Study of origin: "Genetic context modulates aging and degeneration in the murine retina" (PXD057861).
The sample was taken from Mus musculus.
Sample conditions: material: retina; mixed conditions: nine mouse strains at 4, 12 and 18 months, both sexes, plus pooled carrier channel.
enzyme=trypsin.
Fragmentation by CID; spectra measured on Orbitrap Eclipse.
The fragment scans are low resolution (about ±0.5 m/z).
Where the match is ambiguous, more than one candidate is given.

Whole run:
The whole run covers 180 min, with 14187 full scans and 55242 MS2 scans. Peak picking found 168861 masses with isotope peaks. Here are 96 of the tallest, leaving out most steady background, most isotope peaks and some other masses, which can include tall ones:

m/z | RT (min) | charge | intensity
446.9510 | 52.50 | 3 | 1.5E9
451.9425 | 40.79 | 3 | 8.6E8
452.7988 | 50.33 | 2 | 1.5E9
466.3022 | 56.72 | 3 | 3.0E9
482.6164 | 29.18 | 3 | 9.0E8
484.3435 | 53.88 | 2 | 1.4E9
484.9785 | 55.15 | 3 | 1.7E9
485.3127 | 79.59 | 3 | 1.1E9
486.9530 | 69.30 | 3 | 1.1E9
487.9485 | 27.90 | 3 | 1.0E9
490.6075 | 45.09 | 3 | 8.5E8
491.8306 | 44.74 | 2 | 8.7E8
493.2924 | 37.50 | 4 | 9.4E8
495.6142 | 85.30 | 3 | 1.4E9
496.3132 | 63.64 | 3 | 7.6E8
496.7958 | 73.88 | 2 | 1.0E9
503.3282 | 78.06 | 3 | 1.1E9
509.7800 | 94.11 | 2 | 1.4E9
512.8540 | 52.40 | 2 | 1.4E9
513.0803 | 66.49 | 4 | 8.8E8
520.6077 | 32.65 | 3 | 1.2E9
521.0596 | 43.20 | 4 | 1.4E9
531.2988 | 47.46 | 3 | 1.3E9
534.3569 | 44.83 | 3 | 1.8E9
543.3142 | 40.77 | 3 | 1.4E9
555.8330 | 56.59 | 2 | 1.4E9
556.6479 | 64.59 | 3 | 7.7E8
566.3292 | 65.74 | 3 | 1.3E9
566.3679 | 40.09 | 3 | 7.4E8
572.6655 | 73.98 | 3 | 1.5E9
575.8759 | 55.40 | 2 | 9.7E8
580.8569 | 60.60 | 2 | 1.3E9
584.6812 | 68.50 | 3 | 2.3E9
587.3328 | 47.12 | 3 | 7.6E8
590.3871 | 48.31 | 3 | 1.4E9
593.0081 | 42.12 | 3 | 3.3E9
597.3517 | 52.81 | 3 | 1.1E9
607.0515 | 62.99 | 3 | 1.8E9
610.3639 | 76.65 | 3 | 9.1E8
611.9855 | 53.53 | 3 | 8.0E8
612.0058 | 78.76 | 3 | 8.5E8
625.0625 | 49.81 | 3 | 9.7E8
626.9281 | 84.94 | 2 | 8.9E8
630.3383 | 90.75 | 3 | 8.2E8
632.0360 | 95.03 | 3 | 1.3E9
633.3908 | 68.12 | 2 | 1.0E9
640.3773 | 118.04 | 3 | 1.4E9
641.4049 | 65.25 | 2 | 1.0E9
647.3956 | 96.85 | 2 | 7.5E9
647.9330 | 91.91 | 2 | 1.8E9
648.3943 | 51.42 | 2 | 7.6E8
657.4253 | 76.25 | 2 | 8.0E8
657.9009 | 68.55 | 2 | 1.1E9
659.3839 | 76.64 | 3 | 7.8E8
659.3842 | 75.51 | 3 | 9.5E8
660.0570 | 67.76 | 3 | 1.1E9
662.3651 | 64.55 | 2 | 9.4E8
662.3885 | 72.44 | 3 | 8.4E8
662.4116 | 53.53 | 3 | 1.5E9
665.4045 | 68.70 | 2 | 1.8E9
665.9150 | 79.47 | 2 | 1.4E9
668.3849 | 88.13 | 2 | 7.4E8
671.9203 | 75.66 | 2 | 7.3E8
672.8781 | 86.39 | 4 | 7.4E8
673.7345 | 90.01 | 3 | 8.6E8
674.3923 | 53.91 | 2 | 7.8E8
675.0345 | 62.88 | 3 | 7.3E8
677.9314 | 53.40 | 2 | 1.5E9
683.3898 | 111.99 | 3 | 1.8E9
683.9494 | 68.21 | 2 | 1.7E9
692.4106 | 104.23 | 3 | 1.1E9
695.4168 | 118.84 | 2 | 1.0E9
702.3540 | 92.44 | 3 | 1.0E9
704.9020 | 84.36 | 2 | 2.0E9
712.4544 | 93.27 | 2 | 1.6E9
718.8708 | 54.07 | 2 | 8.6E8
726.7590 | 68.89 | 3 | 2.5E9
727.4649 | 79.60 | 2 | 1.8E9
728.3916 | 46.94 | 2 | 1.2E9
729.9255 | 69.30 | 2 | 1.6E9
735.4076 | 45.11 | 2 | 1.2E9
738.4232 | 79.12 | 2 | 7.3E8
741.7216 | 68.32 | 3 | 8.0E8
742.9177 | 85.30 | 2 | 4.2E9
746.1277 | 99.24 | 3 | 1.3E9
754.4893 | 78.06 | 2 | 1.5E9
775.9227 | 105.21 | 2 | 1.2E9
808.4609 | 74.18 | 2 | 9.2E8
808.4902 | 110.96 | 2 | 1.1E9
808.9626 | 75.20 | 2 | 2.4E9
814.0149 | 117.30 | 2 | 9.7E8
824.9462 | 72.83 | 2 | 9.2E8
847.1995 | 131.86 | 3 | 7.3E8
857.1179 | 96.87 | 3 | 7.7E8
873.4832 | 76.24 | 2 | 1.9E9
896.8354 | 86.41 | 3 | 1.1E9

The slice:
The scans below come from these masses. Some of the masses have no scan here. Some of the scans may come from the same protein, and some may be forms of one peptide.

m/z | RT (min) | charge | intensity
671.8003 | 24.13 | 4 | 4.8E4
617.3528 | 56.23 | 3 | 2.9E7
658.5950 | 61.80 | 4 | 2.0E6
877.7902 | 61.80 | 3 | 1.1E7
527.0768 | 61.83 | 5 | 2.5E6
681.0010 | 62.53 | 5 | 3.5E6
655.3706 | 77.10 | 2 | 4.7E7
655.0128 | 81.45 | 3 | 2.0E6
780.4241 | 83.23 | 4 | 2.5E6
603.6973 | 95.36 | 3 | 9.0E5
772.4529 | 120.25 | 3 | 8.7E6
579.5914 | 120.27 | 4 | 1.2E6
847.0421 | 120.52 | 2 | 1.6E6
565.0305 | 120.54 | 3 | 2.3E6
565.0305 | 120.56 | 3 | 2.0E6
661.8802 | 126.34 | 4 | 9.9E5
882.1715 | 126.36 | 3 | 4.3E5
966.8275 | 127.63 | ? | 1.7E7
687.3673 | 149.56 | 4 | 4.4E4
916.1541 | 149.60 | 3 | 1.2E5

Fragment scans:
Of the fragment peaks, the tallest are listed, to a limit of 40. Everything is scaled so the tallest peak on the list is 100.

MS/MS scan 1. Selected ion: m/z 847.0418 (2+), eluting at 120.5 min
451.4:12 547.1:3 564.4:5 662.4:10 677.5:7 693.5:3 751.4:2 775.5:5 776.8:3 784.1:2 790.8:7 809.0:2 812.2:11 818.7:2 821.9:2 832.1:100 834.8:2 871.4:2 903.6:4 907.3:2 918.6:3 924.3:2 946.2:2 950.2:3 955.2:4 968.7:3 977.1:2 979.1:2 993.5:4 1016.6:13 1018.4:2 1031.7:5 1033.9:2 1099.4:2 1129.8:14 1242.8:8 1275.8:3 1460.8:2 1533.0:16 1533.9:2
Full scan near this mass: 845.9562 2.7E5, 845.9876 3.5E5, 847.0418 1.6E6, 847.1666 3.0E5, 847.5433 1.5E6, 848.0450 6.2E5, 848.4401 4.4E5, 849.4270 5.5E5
Rank 1: [TMTpro]-LEDLQILIK[TMTpro] [almost certain]
Source protein: Aconitate hydratase, mitochondrial (Aco2, Q99KI0)
Peak assignments:
451.4 12 y1
547.1 3 ?
564.4 5 y2
662.4 10 b3
677.5 7 y3
693.5 3 ?
751.4 2 ?
775.5 5 b4
776.8 3 ?
784.1 2 ?
790.8 7 ?
809.0 2 ?
812.2 11 ?
818.7 2 ?
821.9 2 ?
832.1 100 ?
834.8 2 ?
871.4 2 ?
903.6 4 b5
907.3 2 ?
918.6 3 y5
924.3 2 ?
946.2 2 ?
950.2 3 ?
955.2 4 ?
968.7 3 ?
977.1 2 ?
979.1 2 ?
993.5 4 ?
1016.6 13 b6
1018.4 2 ?
1031.7 5 y6
1033.9 2 ?
1099.4 2 ?
1129.8 14 b7 or y7-NH3
1242.8 8 b8
1275.8 3 y8
1460.8 2 ?
1533.0 16 ?
1533.9 2 ?

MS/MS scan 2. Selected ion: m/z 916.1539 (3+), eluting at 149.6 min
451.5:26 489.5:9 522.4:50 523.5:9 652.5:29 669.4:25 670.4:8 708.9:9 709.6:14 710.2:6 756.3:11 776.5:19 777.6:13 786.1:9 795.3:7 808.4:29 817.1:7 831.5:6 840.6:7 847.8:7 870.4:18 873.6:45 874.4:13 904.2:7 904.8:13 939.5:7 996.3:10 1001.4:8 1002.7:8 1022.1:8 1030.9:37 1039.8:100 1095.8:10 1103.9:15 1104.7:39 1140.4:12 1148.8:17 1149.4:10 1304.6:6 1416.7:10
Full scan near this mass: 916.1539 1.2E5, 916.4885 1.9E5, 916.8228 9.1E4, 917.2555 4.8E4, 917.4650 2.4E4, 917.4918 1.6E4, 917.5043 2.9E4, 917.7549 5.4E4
Rank 1: [TMTpro]-AIGTEPDTDVLSEIMNSFAK[TMTpro] [almost certain]
Source protein: Ran-binding protein 6 (Ranbp6, Q8BIV3)
Peak assignments:
451.5 26 y1
489.5 9 b2
522.4 50 y2
523.5 9 y2 isotope
652.5 29 b10++ or y3-NH3
669.4 25 y3
670.4 8 y3 isotope
708.9 9 b11++
709.6 14 ?
710.2 6 ?
756.3 11 y4
776.5 19 b5
777.6 13 ?
786.1 9 ?
795.3 7 ?
808.4 29 ?
817.1 7 b13++
831.5 6 ?
840.6 7 ?
847.8 7 ?
870.4 18 y5
873.6 45 b6 or b14++
874.4 13 ?
904.2 7 ?
904.8 13 ?
939.5 7 ?
996.3 10 b16++
1001.4 8 y6
1002.7 8 ?
1022.1 8 ?
1030.9 37 b17-H2O++
1039.8 100 b17++
1095.8 10 ?
1103.9 15 ?
1104.7 39 ?
1140.4 12 ?
1148.8 17 b19++
1149.4 10 ?
1304.6 6 ?
1416.7 10 b11

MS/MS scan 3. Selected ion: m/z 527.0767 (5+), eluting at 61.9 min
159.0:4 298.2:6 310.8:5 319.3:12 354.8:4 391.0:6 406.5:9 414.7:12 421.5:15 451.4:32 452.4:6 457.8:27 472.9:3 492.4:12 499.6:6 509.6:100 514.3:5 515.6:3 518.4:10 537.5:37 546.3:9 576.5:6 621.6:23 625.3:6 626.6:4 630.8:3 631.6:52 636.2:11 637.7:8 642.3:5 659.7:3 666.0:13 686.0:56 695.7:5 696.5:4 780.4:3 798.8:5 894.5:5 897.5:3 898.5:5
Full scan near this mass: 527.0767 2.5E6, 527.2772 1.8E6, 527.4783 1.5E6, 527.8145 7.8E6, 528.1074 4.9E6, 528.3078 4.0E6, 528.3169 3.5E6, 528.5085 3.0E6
Rank 1: [TMTpro]-RGEEPAEPAEPEPTEAWK[TMTpro] [almost certain]
Source protein: Protein 4.1 (Epb41, P48193)
Peak assignments:
159.0 4 immonium W
298.2 6 ?
310.8 5 ?
319.3 12 y2++
354.8 4 y3++
391.0 6 ?
406.5 9 ?
414.7 12 ?
421.5 15 ?
451.4 32 y1
452.4 6 y1 isotope
457.8 27 ?
472.9 3 b6++
492.4 12 ?
499.6 6 ?
509.6 100 ?
514.3 5 ?
515.6 3 ?
518.4 10 b2
537.5 37 b7++
546.3 9 ?
576.5 6 ?
621.6 23 b9++
625.3 6 ?
626.6 4 ?
630.8 3 ?
631.6 52 y8++
636.2 11 ?
637.7 8 y2
642.3 5 ?
659.7 3 ?
666.0 13 ?
686.0 56 b10++
695.7 5 ?
696.5 4 ?
780.4 3 ?
798.8 5 ?
894.5 5 ?
897.5 3 ?
898.5 5 ?

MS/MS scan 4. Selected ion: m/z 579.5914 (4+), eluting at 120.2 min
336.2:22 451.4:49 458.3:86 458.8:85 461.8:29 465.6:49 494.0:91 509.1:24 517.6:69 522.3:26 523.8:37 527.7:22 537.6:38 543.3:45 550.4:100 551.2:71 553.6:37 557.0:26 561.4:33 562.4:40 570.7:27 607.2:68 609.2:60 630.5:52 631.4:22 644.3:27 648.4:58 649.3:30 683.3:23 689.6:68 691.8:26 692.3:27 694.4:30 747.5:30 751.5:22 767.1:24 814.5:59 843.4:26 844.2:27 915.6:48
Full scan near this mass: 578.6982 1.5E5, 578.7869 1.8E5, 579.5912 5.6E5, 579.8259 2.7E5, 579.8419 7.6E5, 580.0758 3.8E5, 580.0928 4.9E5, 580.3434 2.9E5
Rank 1: [TMTpro]-LVIGQNGILSTPAVSC[Carbamidomethyl]IIR [almost certain]
Source protein: Phosphoglucomutase-1 (Pgm1, Q9D0F9)
Peak assignments:
336.2 22 ?
451.4 49 ?
458.3 86 y8++
458.8 85 ?
461.8 29 ?
465.6 49 ?
494.0 91 ?
509.1 24 y9++
517.6 69 ?
522.3 26 ?
523.8 37 ?
527.7 22 ?
537.6 38 ?
543.3 45 ?
550.4 100 ?
551.2 71 ?
553.6 37 ?
557.0 26 ?
561.4 33 y4
562.4 40 ?
570.7 27 ?
607.2 68 b9++
609.2 60 y11++
630.5 52 b3
631.4 22 b3 isotope
644.3 27 ?
648.4 58 y5
649.3 30 y5 isotope
683.3 23 ?
689.6 68 ?
691.8 26 ?
692.3 27 ?
694.4 30 ?
747.5 30 y6
751.5 22 ?
767.1 24 ?
814.5 59 ?
843.4 26 y16++
844.2 27 ?
915.6 48 y8

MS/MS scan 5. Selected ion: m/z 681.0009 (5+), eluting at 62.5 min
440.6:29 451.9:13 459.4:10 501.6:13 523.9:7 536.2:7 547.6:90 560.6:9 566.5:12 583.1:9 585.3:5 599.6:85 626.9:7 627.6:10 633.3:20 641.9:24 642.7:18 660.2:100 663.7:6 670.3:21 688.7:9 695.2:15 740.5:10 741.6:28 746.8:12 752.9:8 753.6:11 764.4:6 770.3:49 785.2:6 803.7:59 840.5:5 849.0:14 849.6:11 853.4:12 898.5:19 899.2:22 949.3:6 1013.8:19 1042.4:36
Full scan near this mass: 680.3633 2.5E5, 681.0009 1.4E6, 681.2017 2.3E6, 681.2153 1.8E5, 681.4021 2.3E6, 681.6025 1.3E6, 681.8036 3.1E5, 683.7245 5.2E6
Rank 1: [TMTpro]-SPRPTSAPAIAQSQVTEGPGAPIK[TMTpro]K[TMTpro] [almost certain]
Source protein: Protein 4.1 (Epb41, P48193)
Peak assignments:
440.6 29 ?
451.9 13 ?
459.4 10 ?
501.6 13 b7++
523.9 7 ?
536.2 7 ?
547.6 90 y4++
560.6 9 ?
566.5 12 ?
583.1 9 y5++
585.3 5 b9++
599.6 85 ?
626.9 7 ?
627.6 10 ?
633.3 20 ?
641.9 24 b10++
642.7 18 ?
660.2 100 y7++
663.7 6 ?
670.3 21 ?
688.7 9 y8++
695.2 15 ?
740.5 10 ?
741.6 28 b12++
746.8 12 ?
752.9 8 y9++
753.6 11 ?
764.4 6 ?
770.3 49 ?
785.2 6 b13++
803.7 59 y10++
840.5 5 ?
849.0 14 b14++
849.6 11 ?
853.4 12 ?
898.5 19 b15++
899.2 22 ?
949.3 6 b16++
1013.8 19 b17++
1042.4 36 b18++

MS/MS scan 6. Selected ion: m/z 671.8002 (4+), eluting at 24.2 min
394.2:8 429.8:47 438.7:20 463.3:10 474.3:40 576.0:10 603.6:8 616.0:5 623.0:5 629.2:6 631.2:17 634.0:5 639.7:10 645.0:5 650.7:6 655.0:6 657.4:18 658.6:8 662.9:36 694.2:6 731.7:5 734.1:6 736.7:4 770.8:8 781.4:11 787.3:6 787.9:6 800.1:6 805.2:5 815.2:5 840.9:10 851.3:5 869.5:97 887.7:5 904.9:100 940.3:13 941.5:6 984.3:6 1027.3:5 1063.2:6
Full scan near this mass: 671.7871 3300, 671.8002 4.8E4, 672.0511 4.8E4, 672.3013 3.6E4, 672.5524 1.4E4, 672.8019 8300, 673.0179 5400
Rank 1: [TMTpro]-SAPASSAAGDQHSQGSC[Carbamidomethyl]SSDSTER [almost certain]
Source protein: YY1-associated factor 2 (Yaf2, Q99LW6)
Peak assignments:
394.2 8 ?
429.8 47 ?
438.7 20 b7++
463.3 10 b2
474.3 40 ?
576.0 10 ?
603.6 8 ?
616.0 5 ?
623.0 5 ?
629.2 6 ?
631.2 17 b4
634.0 5 ?
639.7 10 ?
645.0 5 ?
650.7 6 ?
655.0 6 ?
657.4 18 ?
658.6 8 ?
662.9 36 ?
694.2 6 y6
731.7 5 ?
734.1 6 ?
736.7 4 ?
770.8 8 ?
781.4 11 y7
787.3 6 ?
787.9 6 ?
800.1 6 ?
805.2 5 b6
815.2 5 ?
840.9 10 y15++
851.3 5 ?
869.5 97 y16++
887.7 5 ?
904.9 100 y17++
940.3 13 y18++
941.5 6 ?
984.3 6 ?
1027.3 5 y20++
1063.2 6 y21++

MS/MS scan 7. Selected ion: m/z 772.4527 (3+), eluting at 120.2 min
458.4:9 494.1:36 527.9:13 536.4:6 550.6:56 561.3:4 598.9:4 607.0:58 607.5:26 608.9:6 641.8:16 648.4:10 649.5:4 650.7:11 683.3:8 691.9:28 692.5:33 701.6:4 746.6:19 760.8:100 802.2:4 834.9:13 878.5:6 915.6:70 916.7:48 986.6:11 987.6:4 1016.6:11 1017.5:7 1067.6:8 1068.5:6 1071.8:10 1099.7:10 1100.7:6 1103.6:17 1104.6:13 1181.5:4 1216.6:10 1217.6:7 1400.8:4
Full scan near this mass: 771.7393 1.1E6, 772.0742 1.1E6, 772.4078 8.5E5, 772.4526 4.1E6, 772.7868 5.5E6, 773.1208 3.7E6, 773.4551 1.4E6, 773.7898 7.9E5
The same neutral mass as scan 4, in a different charge state and at about the same time. The peaks in common include that scan's b9++, y4, y5, y8, y8++ and y11++.
Rank 1: [TMTpro]-LVIGQNGILSTPAVSC[Carbamidomethyl]IIR [highly likely]
Source protein: Phosphoglucomutase-1 (Pgm1, Q9D0F9)
Peak assignments:
458.4 9 y8++
494.1 36 b7++
527.9 13 ?
536.4 6 ?
550.6 56 b8++
561.3 4 y4
598.9 4 ?
607.0 58 b9++
607.5 26 ?
608.9 6 y11++
641.8 16 ?
648.4 10 y5
649.5 4 y5 isotope
650.7 11 b10++
683.3 8 ?
691.9 28 b11-H2O++
692.5 33 ?
701.6 4 ?
746.6 19 ?
760.8 100 ?
802.2 4 ?
834.9 13 ?
878.5 6 b15++
915.6 70 y8
916.7 48 y8 isotope
986.6 11 b7
987.6 4 b7 isotope
1016.6 11 y9
1017.5 7 y9 isotope
1067.6 8 ?
1068.5 6 ?
1071.8 10 ?
1099.7 10 b8
1100.7 6 b8 isotope
1103.6 17 y10
1104.6 13 y10 isotope
1181.5 4 ?
1216.6 10 y11
1217.6 7 y11 isotope
1400.8 4 b11

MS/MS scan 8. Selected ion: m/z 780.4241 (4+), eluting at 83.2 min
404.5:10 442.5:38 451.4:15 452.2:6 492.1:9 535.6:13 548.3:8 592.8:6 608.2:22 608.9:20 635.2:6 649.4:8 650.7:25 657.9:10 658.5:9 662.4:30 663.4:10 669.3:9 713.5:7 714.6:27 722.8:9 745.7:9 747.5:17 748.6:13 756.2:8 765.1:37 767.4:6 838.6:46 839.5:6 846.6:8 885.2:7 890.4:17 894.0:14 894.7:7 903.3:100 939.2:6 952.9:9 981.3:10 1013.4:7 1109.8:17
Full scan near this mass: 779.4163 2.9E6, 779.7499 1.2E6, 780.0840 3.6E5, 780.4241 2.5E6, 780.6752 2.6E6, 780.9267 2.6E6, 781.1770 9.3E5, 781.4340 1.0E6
Rank 1: [TMTpro]-VEELPGDNGVEFTQDDSVK[TMTpro]K[TMTpro] [almost certain]
Source protein: F-box only protein 2 (Fbxo2, Q80UW2)
Peak assignments:
404.5 10 b1
442.5 38 y2++
451.4 15 y1
452.2 6 y1 isotope
492.1 9 y3++
535.6 13 y4++
548.3 8 ?
592.8 6 y5++
608.2 22 ?
608.9 20 ?
635.2 6 ?
649.4 8 ?
650.7 25 y6++
657.9 10 b10++
658.5 9 ?
662.4 30 b3
663.4 10 b3 isotope
669.3 9 ?
713.5 7 b11-H2O++
714.6 27 y7++
722.8 9 b11++
745.7 9 ?
747.5 17 a4
748.6 13 ?
756.2 8 ?
765.1 37 y8++
767.4 6 ?
838.6 46 y9++
839.5 6 ?
846.6 8 b13++
885.2 7 ?
890.4 17 ?
894.0 14 y10-H2O++
894.7 7 ?
903.3 100 y10++
939.2 6 ?
952.9 9 y11++
981.3 10 y12++
1013.4 7 ?
1109.8 17 b18-H2O++

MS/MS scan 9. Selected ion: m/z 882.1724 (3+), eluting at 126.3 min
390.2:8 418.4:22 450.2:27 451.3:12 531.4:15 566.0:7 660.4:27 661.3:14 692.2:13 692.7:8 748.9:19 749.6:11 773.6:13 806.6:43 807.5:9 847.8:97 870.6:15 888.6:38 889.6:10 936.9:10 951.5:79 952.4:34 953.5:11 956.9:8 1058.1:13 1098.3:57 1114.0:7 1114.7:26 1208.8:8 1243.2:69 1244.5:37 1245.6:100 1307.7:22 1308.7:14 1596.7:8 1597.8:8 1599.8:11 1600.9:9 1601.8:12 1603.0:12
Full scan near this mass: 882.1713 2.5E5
Rank 1: [TMTpro]-LLEIDPYLK[TMTpro]PFAADFQR [almost certain]
Source protein: 1,4-alpha-glucan-branching enzyme (Gbe1, Q9D6Y9)
Peak assignments:
390.2 8 a1
418.4 22 b1
450.2 27 y3
451.3 12 ?
531.4 15 b2
566.0 7 ?
660.4 27 b3
661.3 14 b3 isotope
692.2 13 y9++
692.7 8 ?
748.9 19 y10++
749.6 11 ?
773.6 13 b4
806.6 43 ?
807.5 9 ?
847.8 97 b9++
870.6 15 b5-H2O
888.6 38 b5
889.6 10 b5 isotope
936.9 10 y13++
951.5 79 y8
952.4 34 y8 isotope
953.5 11 ?
956.9 8 ?
1058.1 13 ?
1098.3 57 b14++
1114.0 7 y16++
1114.7 26 ?
1208.8 8 ?
1243.2 69 ?
1244.5 37 ?
1245.6 100 ?
1307.7 22 ?
1308.7 14 ?
1596.7 8 ?
1597.8 8 ?
1599.8 11 ?
1600.9 9 ?
1601.8 12 ?
1603.0 12 ?

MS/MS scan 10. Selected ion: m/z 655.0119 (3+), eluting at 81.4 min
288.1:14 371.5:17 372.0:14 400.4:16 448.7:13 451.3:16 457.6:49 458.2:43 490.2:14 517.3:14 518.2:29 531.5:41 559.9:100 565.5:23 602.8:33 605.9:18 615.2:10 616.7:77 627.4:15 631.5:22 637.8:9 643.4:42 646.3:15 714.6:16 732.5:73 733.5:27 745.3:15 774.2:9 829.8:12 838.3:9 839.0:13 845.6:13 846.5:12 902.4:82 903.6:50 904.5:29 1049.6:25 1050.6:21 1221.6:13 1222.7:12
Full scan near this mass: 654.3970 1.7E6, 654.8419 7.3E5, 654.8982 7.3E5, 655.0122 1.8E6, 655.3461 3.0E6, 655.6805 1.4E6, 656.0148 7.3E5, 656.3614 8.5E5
Rank 1: [TMTpro]-ANHDGDFGITLTELR [almost certain]
Source protein: Plasma membrane calcium-transporting ATPase 1 (Atp2b1, G5E829)
Peak assignments:
288.1 14 y2
371.5 17 ?
372.0 14 b4++
400.4 16 b5++
448.7 13 ?
451.3 16 ?
457.6 49 b6++
458.2 43 ?
490.2 14 b2
517.3 14 ?
518.2 29 y4
531.5 41 b7++
559.9 100 b8++
565.5 23 ?
602.8 33 ?
605.9 18 ?
615.2 10 ?
616.7 77 b9++
627.4 15 b3
631.5 22 y5
637.8 9 ?
643.4 42 ?
646.3 15 ?
714.6 16 ?
732.5 73 y6
733.5 27 y6 isotope
745.3 15 ?
774.2 9 b12++
829.8 12 ?
838.3 9 b13++
839.0 13 ?
845.6 13 y7
846.5 12 ?
902.4 82 y8
903.6 50 ?
904.5 29 ?
1049.6 25 y9
1050.6 21 y9 isotope
1221.6 13 y11
1222.7 12 y11 isotope

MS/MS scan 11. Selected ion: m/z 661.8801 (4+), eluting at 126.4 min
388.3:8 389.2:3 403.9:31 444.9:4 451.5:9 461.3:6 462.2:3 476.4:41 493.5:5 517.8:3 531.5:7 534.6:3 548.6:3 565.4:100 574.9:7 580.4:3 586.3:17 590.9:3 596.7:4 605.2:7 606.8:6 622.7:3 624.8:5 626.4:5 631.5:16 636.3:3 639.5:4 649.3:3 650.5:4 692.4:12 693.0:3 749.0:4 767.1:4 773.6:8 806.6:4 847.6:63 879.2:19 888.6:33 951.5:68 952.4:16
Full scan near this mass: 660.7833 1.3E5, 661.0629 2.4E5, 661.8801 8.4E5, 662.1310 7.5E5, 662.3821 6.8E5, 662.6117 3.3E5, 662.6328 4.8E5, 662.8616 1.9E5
Same neutral mass as scan 9, in a different charge state and at about the same time. Shared peaks include scan 9's b2, b4, b5, b9++, y8, y9++ and y10++.
Rank 1: [TMTpro]-LLEIDPYLK[TMTpro]PFAADFQR [almost certain]
Source protein: 1,4-alpha-glucan-branching enzyme (Gbe1, Q9D6Y9)
Peak assignments:
388.3 8 ?
389.2 3 ?
403.9 31 ?
444.9 4 ?
451.5 9 ?
461.3 6 ?
462.2 3 ?
476.4 41 y8++
493.5 5 ?
517.8 3 ?
531.5 7 b2
534.6 3 ?
548.6 3 ?
565.4 100 y4
574.9 7 ?
580.4 3 ?
586.3 17 y12+++
590.9 3 ?
596.7 4 ?
605.2 7 ?
606.8 6 ?
622.7 3 ?
624.8 5 ?
626.4 5 ?
631.5 16 b8++
636.3 3 y5
639.5 4 ?
649.3 3 ?
650.5 4 ?
692.4 12 y9++
693.0 3 ?
749.0 4 y10++
767.1 4 ?
773.6 8 b4
806.6 4 ?
847.6 63 b9++
879.2 19 y12++
888.6 33 b5
951.5 68 y8
952.4 16 y8 isotope

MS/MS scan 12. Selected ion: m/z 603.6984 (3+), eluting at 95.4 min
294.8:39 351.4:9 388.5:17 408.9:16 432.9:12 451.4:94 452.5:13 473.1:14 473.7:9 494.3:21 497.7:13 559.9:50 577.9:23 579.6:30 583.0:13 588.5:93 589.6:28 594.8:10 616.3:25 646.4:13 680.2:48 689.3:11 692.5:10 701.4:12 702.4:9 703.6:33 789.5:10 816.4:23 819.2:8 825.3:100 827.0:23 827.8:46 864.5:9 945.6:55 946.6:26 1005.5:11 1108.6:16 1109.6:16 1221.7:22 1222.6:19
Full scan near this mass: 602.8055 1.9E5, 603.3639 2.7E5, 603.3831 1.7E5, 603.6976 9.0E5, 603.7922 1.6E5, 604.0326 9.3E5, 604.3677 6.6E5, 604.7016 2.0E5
Rank 1: [TMTpro]-VLEGLEYLHK[TMTpro] [almost certain]
Source protein: Serine/threonine-protein kinase OSR1 (Oxsr1, Q6P9R2)
Peak assignments:
294.8 39 y2++
351.4 9 y3++
388.5 17 ?
408.9 16 b5++
432.9 12 y4++
451.4 94 y1
452.5 13 y1 isotope
473.1 14 b6++
473.7 9 ?
494.3 21 ?
497.7 13 y5++
559.9 50 ?
577.9 23 ?
579.6 30 ?
583.0 13 ?
588.5 93 y2
589.6 28 y2 isotope
594.8 10 ?
616.3 25 ?
646.4 13 b3
680.2 48 b9++
689.3 11 ?
692.5 10 ?
701.4 12 y3
702.4 9 ?
703.6 33 y9++ or b4
789.5 10 ?
816.4 23 b5
819.2 8 ?
825.3 100 ?
827.0 23 ?
827.8 46 ?
864.5 9 y4
945.6 55 b6
946.6 26 b6 isotope
1005.5 11 ?
1108.6 16 b7
1109.6 16 ?
1221.7 22 b8
1222.6 19 b8 isotope

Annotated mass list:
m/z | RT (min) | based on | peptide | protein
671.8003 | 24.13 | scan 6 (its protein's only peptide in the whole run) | [TMTpro]-SAPASSAAGDQHSQGSC[Carbamidomethyl]SSDSTER | Yaf2 (rests on one peptide)
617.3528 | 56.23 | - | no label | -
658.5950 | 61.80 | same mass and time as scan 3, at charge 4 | [TMTpro]-RGEEPAEPAEPEPTEAWK[TMTpro] | Epb41
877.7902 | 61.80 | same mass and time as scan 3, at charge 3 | [TMTpro]-RGEEPAEPAEPEPTEAWK[TMTpro] | Epb41
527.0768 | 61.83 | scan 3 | [TMTpro]-RGEEPAEPAEPEPTEAWK[TMTpro] | Epb41
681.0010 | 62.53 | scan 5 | [TMTpro]-SPRPTSAPAIAQSQVTEGPGAPIK[TMTpro]K[TMTpro] | Epb41
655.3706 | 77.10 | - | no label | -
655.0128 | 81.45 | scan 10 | [TMTpro]-ANHDGDFGITLTELR | Atp2b1
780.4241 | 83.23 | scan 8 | [TMTpro]-VEELPGDNGVEFTQDDSVK[TMTpro]K[TMTpro] | Fbxo2
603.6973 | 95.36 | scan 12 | [TMTpro]-VLEGLEYLHK[TMTpro] | Oxsr1
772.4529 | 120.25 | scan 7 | [TMTpro]-LVIGQNGILSTPAVSC[Carbamidomethyl]IIR | Pgm1
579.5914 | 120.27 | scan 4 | [TMTpro]-LVIGQNGILSTPAVSC[Carbamidomethyl]IIR | Pgm1
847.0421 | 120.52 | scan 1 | [TMTpro]-LEDLQILIK[TMTpro] | Aco2
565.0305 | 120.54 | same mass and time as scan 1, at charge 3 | [TMTpro]-LEDLQILIK[TMTpro] | Aco2
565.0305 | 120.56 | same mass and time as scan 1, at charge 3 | [TMTpro]-LEDLQILIK[TMTpro] | Aco2
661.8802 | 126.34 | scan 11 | [TMTpro]-LLEIDPYLK[TMTpro]PFAADFQR | Gbe1
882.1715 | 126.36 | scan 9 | [TMTpro]-LLEIDPYLK[TMTpro]PFAADFQR | Gbe1
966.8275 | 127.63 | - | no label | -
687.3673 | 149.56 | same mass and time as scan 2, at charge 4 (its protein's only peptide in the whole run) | [TMTpro]-AIGTEPDTDVLSEIMNSFAK[TMTpro] | Ranbp6 (rests on one peptide)
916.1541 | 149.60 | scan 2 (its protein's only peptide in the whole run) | [TMTpro]-AIGTEPDTDVLSEIMNSFAK[TMTpro] | Ranbp6 (rests on one peptide)

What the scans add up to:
- Scans 3 and 5: 2 peptides of Protein 4.1 (Epb41, P48193). These scans cover residues 556-580 and 592-609 of its 858 residues.